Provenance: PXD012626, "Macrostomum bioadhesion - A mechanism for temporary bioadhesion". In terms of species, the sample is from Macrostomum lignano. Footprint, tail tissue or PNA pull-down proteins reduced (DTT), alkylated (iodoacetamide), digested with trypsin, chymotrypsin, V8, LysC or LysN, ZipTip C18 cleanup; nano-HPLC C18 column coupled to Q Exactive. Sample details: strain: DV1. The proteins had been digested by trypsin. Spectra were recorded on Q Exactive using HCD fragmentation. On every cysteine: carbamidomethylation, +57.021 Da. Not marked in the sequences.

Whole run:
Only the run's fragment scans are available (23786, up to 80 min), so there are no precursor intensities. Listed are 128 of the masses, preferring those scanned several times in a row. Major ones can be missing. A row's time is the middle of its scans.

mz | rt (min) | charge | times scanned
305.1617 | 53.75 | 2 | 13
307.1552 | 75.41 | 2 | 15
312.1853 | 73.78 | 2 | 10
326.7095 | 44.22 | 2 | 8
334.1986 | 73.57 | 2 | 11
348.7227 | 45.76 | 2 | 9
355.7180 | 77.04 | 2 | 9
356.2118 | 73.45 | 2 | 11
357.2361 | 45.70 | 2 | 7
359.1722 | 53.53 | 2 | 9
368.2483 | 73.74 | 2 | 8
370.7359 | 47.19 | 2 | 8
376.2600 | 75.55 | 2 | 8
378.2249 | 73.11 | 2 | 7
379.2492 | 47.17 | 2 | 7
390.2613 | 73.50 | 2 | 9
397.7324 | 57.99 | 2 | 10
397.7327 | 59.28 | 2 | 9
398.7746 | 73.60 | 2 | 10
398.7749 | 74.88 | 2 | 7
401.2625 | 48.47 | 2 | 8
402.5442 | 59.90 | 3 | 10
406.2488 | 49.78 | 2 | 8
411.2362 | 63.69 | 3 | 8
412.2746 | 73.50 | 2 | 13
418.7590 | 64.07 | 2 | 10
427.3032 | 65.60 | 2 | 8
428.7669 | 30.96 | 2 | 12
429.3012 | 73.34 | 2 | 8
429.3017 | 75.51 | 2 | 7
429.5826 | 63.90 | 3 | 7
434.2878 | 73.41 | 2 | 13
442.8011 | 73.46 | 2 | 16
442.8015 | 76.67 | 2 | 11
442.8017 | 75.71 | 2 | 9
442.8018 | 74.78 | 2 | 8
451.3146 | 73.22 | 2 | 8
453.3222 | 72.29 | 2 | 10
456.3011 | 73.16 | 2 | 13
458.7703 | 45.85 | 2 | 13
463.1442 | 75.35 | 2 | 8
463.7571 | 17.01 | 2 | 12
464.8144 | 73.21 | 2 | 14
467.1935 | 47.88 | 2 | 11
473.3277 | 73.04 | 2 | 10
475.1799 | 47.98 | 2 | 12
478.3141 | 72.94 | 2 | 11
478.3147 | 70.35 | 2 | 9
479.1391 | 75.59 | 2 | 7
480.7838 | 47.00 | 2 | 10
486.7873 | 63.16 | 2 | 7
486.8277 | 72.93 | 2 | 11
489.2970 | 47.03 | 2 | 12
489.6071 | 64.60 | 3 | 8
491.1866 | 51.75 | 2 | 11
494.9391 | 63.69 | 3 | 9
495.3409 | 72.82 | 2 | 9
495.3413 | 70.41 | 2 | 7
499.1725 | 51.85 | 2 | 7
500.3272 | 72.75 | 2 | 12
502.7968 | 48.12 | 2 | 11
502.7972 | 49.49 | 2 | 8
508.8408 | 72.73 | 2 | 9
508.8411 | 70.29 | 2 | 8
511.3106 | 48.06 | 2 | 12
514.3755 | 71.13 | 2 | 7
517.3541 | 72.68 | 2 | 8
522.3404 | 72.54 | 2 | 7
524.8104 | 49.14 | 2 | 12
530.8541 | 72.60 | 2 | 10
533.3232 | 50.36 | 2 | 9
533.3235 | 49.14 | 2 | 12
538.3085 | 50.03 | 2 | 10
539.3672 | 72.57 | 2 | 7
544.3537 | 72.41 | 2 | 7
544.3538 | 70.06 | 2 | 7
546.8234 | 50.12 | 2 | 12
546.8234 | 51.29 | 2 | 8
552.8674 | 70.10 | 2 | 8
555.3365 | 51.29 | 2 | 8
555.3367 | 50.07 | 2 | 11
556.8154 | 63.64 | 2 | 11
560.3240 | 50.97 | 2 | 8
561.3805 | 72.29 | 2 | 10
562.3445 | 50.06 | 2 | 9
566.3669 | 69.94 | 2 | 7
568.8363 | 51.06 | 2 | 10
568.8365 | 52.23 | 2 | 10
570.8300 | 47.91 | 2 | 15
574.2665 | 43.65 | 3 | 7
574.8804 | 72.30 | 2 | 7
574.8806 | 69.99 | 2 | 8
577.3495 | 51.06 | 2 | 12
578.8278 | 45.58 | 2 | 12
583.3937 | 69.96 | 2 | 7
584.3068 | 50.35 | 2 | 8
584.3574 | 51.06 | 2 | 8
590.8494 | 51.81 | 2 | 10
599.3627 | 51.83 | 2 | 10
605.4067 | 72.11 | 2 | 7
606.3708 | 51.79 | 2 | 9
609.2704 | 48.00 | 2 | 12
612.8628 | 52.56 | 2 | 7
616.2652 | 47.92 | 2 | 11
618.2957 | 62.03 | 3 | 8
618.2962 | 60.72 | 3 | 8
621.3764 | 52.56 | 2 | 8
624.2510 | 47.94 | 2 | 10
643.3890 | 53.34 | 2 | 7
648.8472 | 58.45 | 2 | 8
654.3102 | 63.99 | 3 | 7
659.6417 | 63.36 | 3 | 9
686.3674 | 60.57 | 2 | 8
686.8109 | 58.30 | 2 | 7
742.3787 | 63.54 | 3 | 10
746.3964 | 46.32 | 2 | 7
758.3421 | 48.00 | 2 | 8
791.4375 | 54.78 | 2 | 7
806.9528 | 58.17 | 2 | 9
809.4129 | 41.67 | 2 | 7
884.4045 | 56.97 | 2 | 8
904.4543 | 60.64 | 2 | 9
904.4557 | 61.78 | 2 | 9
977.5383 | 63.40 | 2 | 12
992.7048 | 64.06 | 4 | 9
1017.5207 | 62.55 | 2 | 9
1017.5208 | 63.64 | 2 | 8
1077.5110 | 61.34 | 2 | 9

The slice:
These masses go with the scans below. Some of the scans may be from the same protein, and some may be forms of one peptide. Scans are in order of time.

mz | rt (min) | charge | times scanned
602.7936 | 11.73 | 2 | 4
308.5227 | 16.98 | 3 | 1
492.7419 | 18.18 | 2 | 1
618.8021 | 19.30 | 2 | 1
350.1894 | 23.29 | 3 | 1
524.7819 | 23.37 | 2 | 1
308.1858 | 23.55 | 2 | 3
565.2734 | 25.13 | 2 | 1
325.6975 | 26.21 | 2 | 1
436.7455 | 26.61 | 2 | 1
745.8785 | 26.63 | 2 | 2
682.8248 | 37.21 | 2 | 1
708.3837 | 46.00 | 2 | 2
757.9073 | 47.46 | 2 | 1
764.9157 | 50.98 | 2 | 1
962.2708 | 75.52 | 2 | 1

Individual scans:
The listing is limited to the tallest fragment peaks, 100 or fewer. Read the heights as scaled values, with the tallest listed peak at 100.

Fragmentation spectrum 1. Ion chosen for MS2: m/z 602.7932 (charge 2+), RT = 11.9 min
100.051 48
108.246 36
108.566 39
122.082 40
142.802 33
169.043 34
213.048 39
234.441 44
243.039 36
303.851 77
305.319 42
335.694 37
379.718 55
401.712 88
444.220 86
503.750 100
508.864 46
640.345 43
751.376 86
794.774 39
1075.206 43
Suggested sequence: none found

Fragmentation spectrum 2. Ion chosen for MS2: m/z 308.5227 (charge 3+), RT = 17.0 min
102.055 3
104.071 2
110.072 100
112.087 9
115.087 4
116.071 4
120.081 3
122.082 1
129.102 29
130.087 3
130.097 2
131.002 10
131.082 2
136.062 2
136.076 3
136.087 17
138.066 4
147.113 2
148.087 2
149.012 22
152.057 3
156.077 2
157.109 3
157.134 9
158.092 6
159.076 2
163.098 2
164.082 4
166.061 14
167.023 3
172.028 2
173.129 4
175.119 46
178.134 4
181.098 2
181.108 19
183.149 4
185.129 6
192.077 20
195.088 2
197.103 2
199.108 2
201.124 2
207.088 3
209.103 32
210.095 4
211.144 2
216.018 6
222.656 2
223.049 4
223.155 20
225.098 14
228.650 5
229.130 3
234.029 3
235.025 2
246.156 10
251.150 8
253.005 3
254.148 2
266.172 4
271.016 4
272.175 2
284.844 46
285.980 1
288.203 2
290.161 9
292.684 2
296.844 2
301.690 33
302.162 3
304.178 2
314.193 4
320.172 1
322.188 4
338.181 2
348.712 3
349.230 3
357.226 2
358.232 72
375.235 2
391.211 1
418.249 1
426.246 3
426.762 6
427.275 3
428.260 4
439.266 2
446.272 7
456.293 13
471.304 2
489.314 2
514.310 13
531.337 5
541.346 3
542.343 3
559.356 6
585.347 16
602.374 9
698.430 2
Suggested sequence: AHIASLRR
Estimated confidence: high, 99%
Identified fragments: {"175.119": "y1", "222.656": "y3²⁺", "531.337": "y4", "266.172": "y4²⁺", "602.374": "y5", "301.690": "y5²⁺", "358.232": "y6²⁺", "426.762": "y7²⁺", "284.844": "y7³⁺", "209.103": "b2", "322.188": "b3", "157.109": "y1-H2O", "158.092": "y1-NH3", "314.193": "y2-NH3", "427.275": "y3-NH3", "514.310": "y4-NH3", "585.347": "y5-NH3", "292.684": "y5-H2O²⁺", "698.430": "y6-NH3", "349.230": "y6-H2O²⁺", "418.249": "y7-NH3²⁺", "304.178": "b3-H2O", "181.108": "a2", "131.082": "internal AS-CO", "157.134": "internal IA-CO", "159.076": "internal AS", "173.129": "internal SL-CO", "185.129": "internal IA", "201.124": "internal SL", "223.155": "internal HI-CO", "251.150": "internal HI", "357.226": "internal SLR", "428.260": "internal ASLR", "110.072": "imm H", "112.087": "imm R-NH3"}

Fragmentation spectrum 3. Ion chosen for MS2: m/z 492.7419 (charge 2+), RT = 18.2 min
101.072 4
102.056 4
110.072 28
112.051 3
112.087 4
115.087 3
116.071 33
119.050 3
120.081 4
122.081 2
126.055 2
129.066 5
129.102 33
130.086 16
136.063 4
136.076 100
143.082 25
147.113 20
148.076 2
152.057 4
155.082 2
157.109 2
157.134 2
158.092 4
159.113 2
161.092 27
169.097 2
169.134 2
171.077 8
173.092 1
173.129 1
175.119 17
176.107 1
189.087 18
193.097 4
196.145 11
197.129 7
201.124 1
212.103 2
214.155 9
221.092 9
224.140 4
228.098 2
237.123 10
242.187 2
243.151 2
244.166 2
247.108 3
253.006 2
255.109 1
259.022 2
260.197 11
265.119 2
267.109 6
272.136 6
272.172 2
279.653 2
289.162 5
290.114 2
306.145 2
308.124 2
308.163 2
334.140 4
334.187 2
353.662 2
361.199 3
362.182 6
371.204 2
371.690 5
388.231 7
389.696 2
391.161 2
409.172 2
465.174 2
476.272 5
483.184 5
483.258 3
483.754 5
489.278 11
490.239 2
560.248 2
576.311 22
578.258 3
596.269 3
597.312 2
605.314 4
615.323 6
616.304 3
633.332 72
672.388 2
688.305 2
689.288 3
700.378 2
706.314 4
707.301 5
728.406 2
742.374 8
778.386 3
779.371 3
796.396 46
Suggested sequence: STYGSTVNR
Estimated confidence: high, 99%
Identified fragments: {"175.119": "y1", "289.162": "y2", "388.231": "y3", "489.278": "y4", "576.311": "y5", "633.332": "y6", "796.396": "y7", "189.087": "b2", "409.172": "b4", "157.109": "y1-H2O", "158.092": "y1-NH3", "272.136": "y2-NH3", "371.204": "y3-NH3", "279.653": "y5-H2O²⁺", "615.323": "y6-H2O", "616.304": "y6-NH3", "308.163": "y6-H2O²⁺", "778.386": "y7-H2O", "779.371": "y7-NH3", "389.696": "y7-H2O²⁺", "171.077": "b2-H2O", "334.140": "b3-H2O", "391.161": "b4-H2O", "161.092": "a2", "173.129": "internal TV-CO", "193.097": "internal YG-CO", "201.124": "internal TV", "221.092": "internal YG", "237.123": "internal TY-CO", "247.108": "internal TY-H2O", "265.119": "internal TY", "290.114": "internal YGS-H2O", "308.124": "internal YGS", "112.087": "imm R-NH3", "136.076": "imm Y"}

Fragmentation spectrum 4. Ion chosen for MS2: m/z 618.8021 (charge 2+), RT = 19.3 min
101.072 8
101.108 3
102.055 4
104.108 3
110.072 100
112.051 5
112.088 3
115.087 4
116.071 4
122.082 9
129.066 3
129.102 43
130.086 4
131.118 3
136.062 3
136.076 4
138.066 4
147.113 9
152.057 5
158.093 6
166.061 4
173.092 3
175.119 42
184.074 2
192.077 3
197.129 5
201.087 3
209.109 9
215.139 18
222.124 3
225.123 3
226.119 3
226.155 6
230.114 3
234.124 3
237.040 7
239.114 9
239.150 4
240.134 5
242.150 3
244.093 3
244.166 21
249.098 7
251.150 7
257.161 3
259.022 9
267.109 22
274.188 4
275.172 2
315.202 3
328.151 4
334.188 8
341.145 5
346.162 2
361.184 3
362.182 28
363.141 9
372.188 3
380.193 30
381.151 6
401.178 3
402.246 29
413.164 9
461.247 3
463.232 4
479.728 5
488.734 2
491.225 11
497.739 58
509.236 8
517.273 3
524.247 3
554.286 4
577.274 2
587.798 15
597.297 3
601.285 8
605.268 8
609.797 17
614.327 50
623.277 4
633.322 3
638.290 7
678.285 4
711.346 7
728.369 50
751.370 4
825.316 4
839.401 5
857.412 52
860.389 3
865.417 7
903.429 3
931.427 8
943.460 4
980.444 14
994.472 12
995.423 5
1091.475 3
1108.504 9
Suggested sequence: ELHENPDQVR
Estimated confidence: high, 99%
Identified fragments: {"175.119": "y1", "274.188": "y2", "402.246": "y3", "517.273": "y4", "614.327": "y5", "728.369": "y6", "857.412": "y7", "994.472": "y8", "497.739": "y8²⁺", "554.286": "y9²⁺", "380.193": "b3", "509.236": "b4", "623.277": "b5", "158.093": "y1-NH3", "257.161": "y2-NH3", "597.297": "y5-NH3", "711.346": "y6-NH3", "839.401": "y7-H2O", "488.734": "y8-H2O²⁺", "225.123": "b2-H2O", "362.182": "b3-H2O", "491.225": "b4-H2O", "605.268": "b5-H2O", "102.055": "a1", "215.139": "a2", "609.797": "precursor-H2O²⁺", "239.114": "internal HE-CO", "244.093": "internal EN", "249.098": "internal HE-H2O", "251.150": "internal LH", "267.109": "internal HE", "341.145": "internal ENP", "363.141": "internal HEN-H2O", "381.151": "internal HEN", "101.072": "imm Q", "110.072": "imm H", "112.088": "imm R-NH3"}

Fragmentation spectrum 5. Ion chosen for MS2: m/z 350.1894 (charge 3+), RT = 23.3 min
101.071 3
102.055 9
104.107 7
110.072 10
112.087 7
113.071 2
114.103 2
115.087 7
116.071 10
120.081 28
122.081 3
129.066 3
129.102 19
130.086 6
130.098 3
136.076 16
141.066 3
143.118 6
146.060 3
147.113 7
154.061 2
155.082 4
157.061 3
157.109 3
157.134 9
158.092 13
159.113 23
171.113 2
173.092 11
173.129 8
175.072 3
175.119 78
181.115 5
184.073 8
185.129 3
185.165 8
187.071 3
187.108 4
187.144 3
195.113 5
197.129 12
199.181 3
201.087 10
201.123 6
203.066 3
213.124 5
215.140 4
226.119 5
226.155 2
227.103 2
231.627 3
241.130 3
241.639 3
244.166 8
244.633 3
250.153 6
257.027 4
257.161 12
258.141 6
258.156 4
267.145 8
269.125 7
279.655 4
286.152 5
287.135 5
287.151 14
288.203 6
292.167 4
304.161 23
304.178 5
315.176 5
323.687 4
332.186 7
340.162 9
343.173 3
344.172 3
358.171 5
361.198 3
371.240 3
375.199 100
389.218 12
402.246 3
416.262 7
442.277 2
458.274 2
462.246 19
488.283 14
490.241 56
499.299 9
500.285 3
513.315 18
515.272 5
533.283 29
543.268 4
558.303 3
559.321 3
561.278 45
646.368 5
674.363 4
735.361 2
Suggested sequence: FRGEALAER
Estimated confidence: high, 99%
Identified fragments: {"175.119": "y1", "304.161": "y2", "375.199": "y3", "488.283": "y4", "559.321": "y5", "304.178": "b2", "361.198": "b3", "490.241": "b4", "561.278": "b5", "674.363": "b6", "157.109": "y1-H2O", "158.092": "y1-NH3", "286.152": "y2-H2O", "287.135": "y2-NH3", "358.171": "y3-NH3", "287.151": "b2-NH3", "344.172": "b3-NH3", "543.268": "b5-H2O", "462.246": "a4", "533.283": "a5", "646.368": "a6", "157.134": "internal AL-CO", "173.092": "internal EA-CO", "185.129": "internal AL", "187.071": "internal GE", "201.087": "internal EA", "343.173": "internal RGE", "102.055": "imm E", "112.087": "imm R-NH3", "120.081": "imm F"}

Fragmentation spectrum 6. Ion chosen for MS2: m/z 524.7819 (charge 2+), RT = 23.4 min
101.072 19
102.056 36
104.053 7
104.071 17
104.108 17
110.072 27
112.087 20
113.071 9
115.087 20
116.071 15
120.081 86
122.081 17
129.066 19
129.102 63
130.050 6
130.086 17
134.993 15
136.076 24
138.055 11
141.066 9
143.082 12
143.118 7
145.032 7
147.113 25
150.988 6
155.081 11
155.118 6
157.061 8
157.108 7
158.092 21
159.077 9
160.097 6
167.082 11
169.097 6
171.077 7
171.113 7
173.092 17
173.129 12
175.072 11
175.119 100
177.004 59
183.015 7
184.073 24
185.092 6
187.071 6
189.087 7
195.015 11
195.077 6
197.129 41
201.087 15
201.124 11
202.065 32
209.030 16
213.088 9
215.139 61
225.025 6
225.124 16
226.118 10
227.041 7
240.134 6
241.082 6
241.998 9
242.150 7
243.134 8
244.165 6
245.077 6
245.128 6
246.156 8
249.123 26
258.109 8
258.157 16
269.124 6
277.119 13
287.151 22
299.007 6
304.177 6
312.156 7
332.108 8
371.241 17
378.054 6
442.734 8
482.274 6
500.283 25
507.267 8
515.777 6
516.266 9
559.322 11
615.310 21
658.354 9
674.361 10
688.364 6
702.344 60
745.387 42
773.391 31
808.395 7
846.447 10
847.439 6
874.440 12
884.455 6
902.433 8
Same neutral mass as scan 5, in a different charge state and at about the same time. Recurring here: that scan's b2, b6, y1 and y5.
Suggested sequence: FRGEALAER
Estimated confidence: high, 99%
Identified fragments: {"175.119": "y1", "559.322": "y5", "688.364": "y6", "304.177": "b2", "674.361": "b6", "745.387": "b7", "874.440": "b8", "157.108": "y1-H2O", "158.092": "y1-NH3", "884.455": "y8-NH3", "442.734": "y8-NH3²⁺", "287.151": "b2-NH3", "846.447": "a8", "515.777": "precursor-H2O²⁺", "516.266": "precursor-NH3²⁺", "258.109": "internal GEA", "102.056": "imm E", "112.087": "imm R-NH3", "120.081": "imm F"}

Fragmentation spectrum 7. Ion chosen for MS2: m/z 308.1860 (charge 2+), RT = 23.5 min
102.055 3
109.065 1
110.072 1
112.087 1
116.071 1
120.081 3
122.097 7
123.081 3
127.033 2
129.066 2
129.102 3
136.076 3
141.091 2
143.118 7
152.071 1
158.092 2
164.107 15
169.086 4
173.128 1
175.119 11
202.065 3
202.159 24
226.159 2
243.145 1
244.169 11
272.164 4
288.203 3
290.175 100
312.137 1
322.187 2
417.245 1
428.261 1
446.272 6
Suggested sequence: no reliable match

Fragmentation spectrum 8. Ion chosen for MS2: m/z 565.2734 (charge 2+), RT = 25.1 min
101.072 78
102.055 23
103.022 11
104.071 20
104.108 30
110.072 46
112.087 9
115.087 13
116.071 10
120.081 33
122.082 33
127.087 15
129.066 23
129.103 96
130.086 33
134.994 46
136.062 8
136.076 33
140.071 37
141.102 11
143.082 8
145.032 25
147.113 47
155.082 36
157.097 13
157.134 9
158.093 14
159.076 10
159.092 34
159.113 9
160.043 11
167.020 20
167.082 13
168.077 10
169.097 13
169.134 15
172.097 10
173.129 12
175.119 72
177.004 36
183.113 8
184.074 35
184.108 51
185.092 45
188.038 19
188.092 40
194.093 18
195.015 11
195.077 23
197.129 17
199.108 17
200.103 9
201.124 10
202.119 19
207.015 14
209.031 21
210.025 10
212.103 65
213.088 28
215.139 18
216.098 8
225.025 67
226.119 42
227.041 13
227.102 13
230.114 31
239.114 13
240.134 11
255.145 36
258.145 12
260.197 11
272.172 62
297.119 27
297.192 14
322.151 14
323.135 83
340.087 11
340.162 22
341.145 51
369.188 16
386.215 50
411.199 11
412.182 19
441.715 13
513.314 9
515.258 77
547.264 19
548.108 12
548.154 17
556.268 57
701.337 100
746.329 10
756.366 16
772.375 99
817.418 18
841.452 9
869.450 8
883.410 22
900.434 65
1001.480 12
Suggested sequence: QTQAWENPR
Estimated confidence: high, 99%
Identified fragments: {"175.119": "y1", "272.172": "y2", "386.215": "y3", "515.258": "y4", "701.337": "y5", "772.375": "y6", "900.434": "y7", "1001.480": "y8", "230.114": "b2", "158.093": "y1-NH3", "255.145": "y2-NH3", "369.188": "y3-NH3", "883.410": "y7-NH3", "441.715": "y7-H2O²⁺", "212.103": "b2-H2O", "213.088": "b2-NH3", "340.162": "b3-H2O", "341.145": "b3-NH3", "411.199": "b4-H2O", "412.182": "b4-NH3", "101.072": "a1", "202.119": "a2", "556.268": "precursor-H2O²⁺", "102.055": "imm E", "112.087": "imm R-NH3", "159.092": "imm W"}

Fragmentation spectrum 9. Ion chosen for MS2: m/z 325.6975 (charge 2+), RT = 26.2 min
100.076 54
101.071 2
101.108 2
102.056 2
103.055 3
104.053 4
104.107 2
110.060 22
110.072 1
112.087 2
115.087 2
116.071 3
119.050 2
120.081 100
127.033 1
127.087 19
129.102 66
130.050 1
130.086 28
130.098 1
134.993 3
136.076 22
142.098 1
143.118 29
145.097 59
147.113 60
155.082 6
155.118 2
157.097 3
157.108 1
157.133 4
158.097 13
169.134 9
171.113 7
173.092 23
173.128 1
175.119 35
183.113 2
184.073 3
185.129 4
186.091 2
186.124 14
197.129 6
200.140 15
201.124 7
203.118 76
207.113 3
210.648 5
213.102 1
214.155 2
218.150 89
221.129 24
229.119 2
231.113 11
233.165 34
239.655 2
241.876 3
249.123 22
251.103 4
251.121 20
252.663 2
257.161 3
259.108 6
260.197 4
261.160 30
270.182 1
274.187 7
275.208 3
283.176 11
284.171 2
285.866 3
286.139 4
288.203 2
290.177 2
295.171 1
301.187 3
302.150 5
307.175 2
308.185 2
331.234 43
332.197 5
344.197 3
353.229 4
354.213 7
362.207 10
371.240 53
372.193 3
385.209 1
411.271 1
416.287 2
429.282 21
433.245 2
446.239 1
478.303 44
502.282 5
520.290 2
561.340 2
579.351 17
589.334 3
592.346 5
Suggested sequence: not identified

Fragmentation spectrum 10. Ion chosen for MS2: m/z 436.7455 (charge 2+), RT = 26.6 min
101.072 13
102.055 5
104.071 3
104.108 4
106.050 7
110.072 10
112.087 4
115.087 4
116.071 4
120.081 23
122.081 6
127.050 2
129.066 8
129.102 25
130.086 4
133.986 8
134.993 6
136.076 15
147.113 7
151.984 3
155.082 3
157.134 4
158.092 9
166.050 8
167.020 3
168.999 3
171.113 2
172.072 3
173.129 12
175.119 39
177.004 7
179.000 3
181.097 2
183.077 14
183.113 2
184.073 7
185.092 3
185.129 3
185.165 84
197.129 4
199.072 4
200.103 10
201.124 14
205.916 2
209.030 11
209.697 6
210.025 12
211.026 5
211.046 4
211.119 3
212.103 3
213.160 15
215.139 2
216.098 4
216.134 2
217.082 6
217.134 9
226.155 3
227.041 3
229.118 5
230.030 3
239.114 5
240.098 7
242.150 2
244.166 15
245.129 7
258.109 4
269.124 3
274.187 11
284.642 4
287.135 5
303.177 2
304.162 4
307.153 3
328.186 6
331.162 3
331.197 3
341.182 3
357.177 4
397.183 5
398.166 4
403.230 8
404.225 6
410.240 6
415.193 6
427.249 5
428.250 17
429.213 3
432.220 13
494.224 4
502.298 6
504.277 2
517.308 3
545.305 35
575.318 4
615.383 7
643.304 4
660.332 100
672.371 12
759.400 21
Suggested sequence: LVDIQER
Estimated confidence: high, 98%
Identified fragments: {"175.119": "y1", "304.162": "y2", "432.220": "y3", "545.305": "y4", "660.332": "y5", "759.400": "y6", "213.160": "b2", "328.186": "b3", "158.092": "y1-NH3", "287.135": "y2-NH3", "415.193": "y3-NH3", "643.304": "y5-NH3", "185.165": "a2", "357.177": "internal DIQ", "101.072": "imm Q", "102.055": "imm E", "112.087": "imm R-NH3"}

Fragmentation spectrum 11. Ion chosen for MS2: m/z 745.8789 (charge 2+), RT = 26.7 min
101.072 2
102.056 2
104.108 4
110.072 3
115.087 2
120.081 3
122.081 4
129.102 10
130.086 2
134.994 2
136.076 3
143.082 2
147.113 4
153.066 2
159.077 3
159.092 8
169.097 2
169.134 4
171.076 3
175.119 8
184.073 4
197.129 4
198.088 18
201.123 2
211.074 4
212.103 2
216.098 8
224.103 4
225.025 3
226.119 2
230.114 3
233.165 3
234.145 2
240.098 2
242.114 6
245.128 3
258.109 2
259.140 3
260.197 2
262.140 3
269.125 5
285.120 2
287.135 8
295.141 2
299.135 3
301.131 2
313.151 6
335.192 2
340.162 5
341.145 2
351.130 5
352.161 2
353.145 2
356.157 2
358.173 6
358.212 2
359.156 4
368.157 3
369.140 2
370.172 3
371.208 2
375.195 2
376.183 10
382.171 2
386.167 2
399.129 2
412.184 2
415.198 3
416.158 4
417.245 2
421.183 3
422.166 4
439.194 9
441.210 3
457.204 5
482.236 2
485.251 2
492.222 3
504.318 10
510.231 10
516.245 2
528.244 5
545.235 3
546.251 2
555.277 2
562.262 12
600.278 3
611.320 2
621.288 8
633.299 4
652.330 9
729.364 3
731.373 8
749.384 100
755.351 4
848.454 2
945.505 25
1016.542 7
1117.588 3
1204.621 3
Suggested sequence: GSAASTAPVPPGYTSK
Estimated confidence: high, 99%
Identified fragments: {"147.113": "y1", "234.145": "y2", "335.192": "y3", "555.277": "y5", "652.330": "y6", "749.384": "y7", "848.454": "y8", "945.505": "y9", "1016.542": "y10", "1117.588": "y11", "1204.621": "y12", "216.098": "b3", "287.135": "b4", "546.251": "b7", "129.102": "y1-H2O", "130.086": "y1-NH3", "731.373": "y7-H2O", "198.088": "b3-H2O", "269.125": "b4-H2O", "356.157": "b5-H2O", "457.204": "b6-H2O", "528.244": "b7-H2O", "259.140": "a4", "115.087": "internal AA-CO", "143.082": "internal AA", "159.077": "internal SA", "169.097": "internal AP", "169.134": "internal PV-CO", "197.129": "internal PV", "212.103": "internal SAA-H2O", "230.114": "internal SAA", "415.198": "internal PPGY", "516.245": "internal PPGYT", "611.320": "internal PVPPGY", "136.076": "imm Y"}

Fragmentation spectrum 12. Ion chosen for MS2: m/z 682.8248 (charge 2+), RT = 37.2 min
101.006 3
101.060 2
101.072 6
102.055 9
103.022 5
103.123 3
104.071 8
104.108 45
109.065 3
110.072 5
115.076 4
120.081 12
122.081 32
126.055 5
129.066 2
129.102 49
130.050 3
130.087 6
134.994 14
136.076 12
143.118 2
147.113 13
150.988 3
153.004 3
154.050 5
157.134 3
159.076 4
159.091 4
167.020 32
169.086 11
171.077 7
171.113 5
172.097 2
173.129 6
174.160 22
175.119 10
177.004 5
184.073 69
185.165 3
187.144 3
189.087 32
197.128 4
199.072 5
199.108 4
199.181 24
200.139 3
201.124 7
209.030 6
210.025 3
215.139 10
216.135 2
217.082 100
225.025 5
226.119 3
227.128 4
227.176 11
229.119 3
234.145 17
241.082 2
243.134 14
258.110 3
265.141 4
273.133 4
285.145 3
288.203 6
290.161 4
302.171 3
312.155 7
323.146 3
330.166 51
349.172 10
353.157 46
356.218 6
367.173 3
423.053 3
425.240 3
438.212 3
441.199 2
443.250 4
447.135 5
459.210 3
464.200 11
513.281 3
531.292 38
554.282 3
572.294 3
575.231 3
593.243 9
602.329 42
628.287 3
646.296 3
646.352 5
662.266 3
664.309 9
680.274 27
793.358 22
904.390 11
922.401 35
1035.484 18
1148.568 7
Suggested sequence: SELIELSEDDSK
Estimated confidence: high, 99%
Identified fragments: {"147.113": "y1", "234.145": "y2", "349.172": "y3", "464.200": "y4", "593.243": "y5", "680.274": "y6", "793.358": "y7", "922.401": "y8", "1035.484": "y9", "1148.568": "y10", "217.082": "b2", "330.166": "b3", "443.250": "b4", "572.294": "b5", "129.102": "y1-H2O", "130.087": "y1-NH3", "216.135": "y2-H2O", "575.231": "y5-H2O", "662.266": "y6-H2O", "904.390": "y8-H2O", "199.072": "b2-H2O", "312.155": "b3-H2O", "425.240": "b4-H2O", "554.282": "b5-H2O", "189.087": "a2", "302.171": "a3", "356.218": "internal ELI", "447.135": "internal SEDD", "459.210": "internal ELSE", "102.055": "imm E"}

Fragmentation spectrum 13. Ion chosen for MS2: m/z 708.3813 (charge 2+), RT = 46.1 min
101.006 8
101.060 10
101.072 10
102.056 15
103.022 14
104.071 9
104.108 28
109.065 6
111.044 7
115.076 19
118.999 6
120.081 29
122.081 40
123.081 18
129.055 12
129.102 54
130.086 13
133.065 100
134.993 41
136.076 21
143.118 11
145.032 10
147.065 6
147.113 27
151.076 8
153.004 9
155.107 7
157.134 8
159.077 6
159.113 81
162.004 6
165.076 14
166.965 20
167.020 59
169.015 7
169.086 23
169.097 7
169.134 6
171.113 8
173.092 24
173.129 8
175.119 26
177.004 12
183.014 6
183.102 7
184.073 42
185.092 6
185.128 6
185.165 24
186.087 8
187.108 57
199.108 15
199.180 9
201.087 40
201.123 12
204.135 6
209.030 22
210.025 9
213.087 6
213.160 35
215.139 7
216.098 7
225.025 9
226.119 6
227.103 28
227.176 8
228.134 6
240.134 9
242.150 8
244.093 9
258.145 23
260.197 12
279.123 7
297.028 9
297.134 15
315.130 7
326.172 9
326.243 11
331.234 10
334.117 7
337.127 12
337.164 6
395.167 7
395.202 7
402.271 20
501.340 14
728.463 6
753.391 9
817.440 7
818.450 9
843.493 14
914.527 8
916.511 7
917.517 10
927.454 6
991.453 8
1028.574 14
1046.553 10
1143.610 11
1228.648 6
Suggested sequence: SVAENADNIVAALK via the M+1 peak
Estimated confidence: high, 99%
Identified fragments: {"147.113": "y1", "260.197": "y2", "331.234": "y3", "402.271": "y4", "501.340": "y5", "728.463": "y7", "843.493": "y8", "914.527": "y9", "1028.574": "y10", "1228.648": "y12", "187.108": "b2", "258.145": "b3", "129.102": "y1-H2O", "130.086": "y1-NH3", "169.097": "b2-H2O", "240.134": "b3-H2O", "159.113": "a2", "242.150": "internal VAA", "315.130": "internal AEN", "102.056": "imm E"}

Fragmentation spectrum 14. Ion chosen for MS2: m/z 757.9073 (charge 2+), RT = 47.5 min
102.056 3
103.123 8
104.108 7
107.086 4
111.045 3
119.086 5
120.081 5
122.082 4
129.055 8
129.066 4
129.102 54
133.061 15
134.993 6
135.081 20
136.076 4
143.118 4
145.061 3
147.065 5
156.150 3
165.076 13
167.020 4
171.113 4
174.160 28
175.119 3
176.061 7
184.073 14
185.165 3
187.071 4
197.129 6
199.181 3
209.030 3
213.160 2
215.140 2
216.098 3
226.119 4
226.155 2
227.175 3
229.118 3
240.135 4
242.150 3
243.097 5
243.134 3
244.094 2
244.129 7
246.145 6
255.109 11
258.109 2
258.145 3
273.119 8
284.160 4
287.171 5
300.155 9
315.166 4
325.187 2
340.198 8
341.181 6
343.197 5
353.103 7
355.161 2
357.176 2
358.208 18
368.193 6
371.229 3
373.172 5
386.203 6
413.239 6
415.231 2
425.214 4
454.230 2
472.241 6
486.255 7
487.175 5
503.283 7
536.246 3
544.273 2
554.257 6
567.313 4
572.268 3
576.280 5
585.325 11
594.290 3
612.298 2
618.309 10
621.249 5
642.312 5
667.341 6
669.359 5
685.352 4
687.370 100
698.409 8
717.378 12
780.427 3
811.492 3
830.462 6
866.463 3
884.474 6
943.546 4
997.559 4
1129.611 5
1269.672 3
Suggested sequence: AGSGLGELIVDKELN
Estimated confidence: high, 99%
Identified fragments: {"133.061": "y1", "246.145": "y2", "503.283": "y4", "618.309": "y5", "717.378": "y6", "830.462": "y7", "943.546": "y8", "1129.611": "y10", "129.066": "b2", "216.098": "b3", "273.119": "b4", "386.203": "b5", "572.268": "b7", "685.352": "b8", "1269.672": "b13", "229.118": "y2-NH3", "357.176": "y3-H2O", "486.255": "y4-NH3", "255.109": "b4-H2O", "368.193": "b5-H2O", "425.214": "b6-H2O", "554.257": "b7-H2O", "667.341": "b8-H2O", "780.427": "b9-H2O", "358.208": "a5", "544.273": "a7", "240.135": "internal SGL-H2O", "258.145": "internal SGL", "300.155": "internal LGE", "315.166": "internal GSGL", "343.197": "internal VDK", "355.161": "internal DKE-H2O", "371.229": "internal KEL", "373.172": "internal DKE", "413.239": "internal LGEL", "472.241": "internal VDKE", "102.056": "imm E"}

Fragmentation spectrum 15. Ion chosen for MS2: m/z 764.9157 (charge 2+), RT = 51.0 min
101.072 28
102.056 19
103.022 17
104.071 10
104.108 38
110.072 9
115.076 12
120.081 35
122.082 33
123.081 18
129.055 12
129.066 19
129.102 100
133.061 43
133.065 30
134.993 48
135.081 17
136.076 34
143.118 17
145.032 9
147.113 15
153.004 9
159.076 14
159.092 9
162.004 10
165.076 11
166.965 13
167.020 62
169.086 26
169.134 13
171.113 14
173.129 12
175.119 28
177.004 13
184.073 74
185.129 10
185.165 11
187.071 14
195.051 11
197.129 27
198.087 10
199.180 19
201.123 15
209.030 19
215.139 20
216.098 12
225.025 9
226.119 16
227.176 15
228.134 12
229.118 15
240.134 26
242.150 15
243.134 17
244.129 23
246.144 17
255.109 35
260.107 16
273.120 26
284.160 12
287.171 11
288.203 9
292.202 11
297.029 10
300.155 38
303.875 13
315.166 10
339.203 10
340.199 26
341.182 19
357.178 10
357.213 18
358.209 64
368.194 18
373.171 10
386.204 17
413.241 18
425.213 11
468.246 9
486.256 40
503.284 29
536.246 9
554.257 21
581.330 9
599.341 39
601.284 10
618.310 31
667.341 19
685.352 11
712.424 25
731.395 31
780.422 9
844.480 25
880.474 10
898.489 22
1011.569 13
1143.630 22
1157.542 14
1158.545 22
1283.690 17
Suggested sequence: AGSGLGELILDKELN
Estimated confidence: high, 99%
Identified fragments: {"133.061": "y1", "246.144": "y2", "503.284": "y4", "618.310": "y5", "731.395": "y6", "844.480": "y7", "1143.630": "y10", "129.066": "b2", "216.098": "b3", "273.120": "b4", "386.204": "b5", "685.352": "b8", "1283.690": "b13", "228.134": "y2-H2O", "229.118": "y2-NH3", "357.178": "y3-H2O", "486.256": "y4-NH3", "601.284": "y5-NH3", "198.087": "b3-H2O", "255.109": "b4-H2O", "368.194": "b5-H2O", "425.213": "b6-H2O", "554.257": "b7-H2O", "667.341": "b8-H2O", "780.422": "b9-H2O", "101.072": "a2", "358.209": "a5", "300.155": "internal LGE", "315.166": "internal GSGL", "357.213": "internal LDK", "373.171": "internal DKE", "413.241": "internal LGEL", "102.056": "imm E"}

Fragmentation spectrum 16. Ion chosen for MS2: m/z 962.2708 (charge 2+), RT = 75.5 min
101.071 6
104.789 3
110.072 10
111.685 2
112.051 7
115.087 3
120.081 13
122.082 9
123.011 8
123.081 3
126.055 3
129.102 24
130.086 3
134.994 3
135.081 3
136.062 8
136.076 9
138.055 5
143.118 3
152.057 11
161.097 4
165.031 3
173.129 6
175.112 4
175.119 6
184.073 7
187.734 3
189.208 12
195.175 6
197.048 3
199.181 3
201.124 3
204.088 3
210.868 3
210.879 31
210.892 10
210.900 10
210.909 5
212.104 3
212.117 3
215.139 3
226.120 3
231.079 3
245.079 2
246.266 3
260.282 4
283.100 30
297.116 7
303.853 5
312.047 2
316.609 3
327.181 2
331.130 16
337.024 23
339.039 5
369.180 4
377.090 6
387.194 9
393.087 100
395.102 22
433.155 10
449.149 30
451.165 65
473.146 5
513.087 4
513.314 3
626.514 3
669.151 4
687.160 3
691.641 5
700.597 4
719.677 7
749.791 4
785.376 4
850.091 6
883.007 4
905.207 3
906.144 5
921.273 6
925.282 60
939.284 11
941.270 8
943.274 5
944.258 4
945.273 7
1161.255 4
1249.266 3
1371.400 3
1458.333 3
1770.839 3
Suggested sequence: unknown

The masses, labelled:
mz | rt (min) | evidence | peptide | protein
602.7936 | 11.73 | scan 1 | unassigned | -
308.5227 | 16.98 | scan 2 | AHIASLRR | CRAL-TRIO domain-containing protein (A0A1I8HCA4)
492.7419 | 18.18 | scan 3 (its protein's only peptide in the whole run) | STYGSTVNR | UPAR/Ly6 domain-containing protein (A0A267FQ16) (rests on one peptide)
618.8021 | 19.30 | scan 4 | ELHENPDQVR | CRAL-TRIO domain-containing protein (A0A1I8HCA4)
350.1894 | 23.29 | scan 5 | FRGEALAER | HTH La-type RNA-binding domain-containing protein (A0A267F6X7)
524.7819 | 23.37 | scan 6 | FRGEALAER | HTH La-type RNA-binding domain-containing protein (A0A267F6X7)
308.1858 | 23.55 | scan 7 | unassigned | -
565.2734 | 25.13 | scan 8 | QTQAWENPR | CRAL-TRIO domain-containing protein (A0A1I8HCA4)
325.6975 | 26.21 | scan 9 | unassigned | -
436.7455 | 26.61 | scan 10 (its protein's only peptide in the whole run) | LVDIQER | protein disulfide-isomerase (A0A1I8IIY8) (rests on one peptide)
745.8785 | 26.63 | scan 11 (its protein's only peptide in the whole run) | GSAASTAPVPPGYTSK | Cytochrome c oxidase subunit 4 (A0A1I8JKZ7) (rests on one peptide)
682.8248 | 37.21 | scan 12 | SELIELSEDDSK | HTH La-type RNA-binding domain-containing protein (A0A267F6X7)
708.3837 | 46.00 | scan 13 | SVAENADNIVAALK via the M+1 peak | HTH La-type RNA-binding domain-containing protein (A0A267F6X7)
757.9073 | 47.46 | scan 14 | AGSGLGELIVDKELN | Ferritin (A0A267EQM5)
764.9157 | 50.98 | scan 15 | AGSGLGELILDKELN | a variant or close relative of Ferritin (A0A267EQM5)
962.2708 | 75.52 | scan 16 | unassigned | -

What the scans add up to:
- Scans 2, 4 and 8: 3 peptides of CRAL-TRIO domain-containing protein (A0A1I8HCA4). These scans cover residues 26-43 and 179-187 of its 373 residues.
- Scans 5, 6, 12 and 13: 3 peptides of HTH La-type RNA-binding domain-containing protein (BOX15_Mlig008702g1, A0A267F6X7). These scans cover residues 62-75, 79-90 and 182-190 of its 395 residues.
- Scans 14 and 15: 2 peptides of Ferritin (BOX15_Mlig020667g1, A0A267EQM5) or of its close relatives.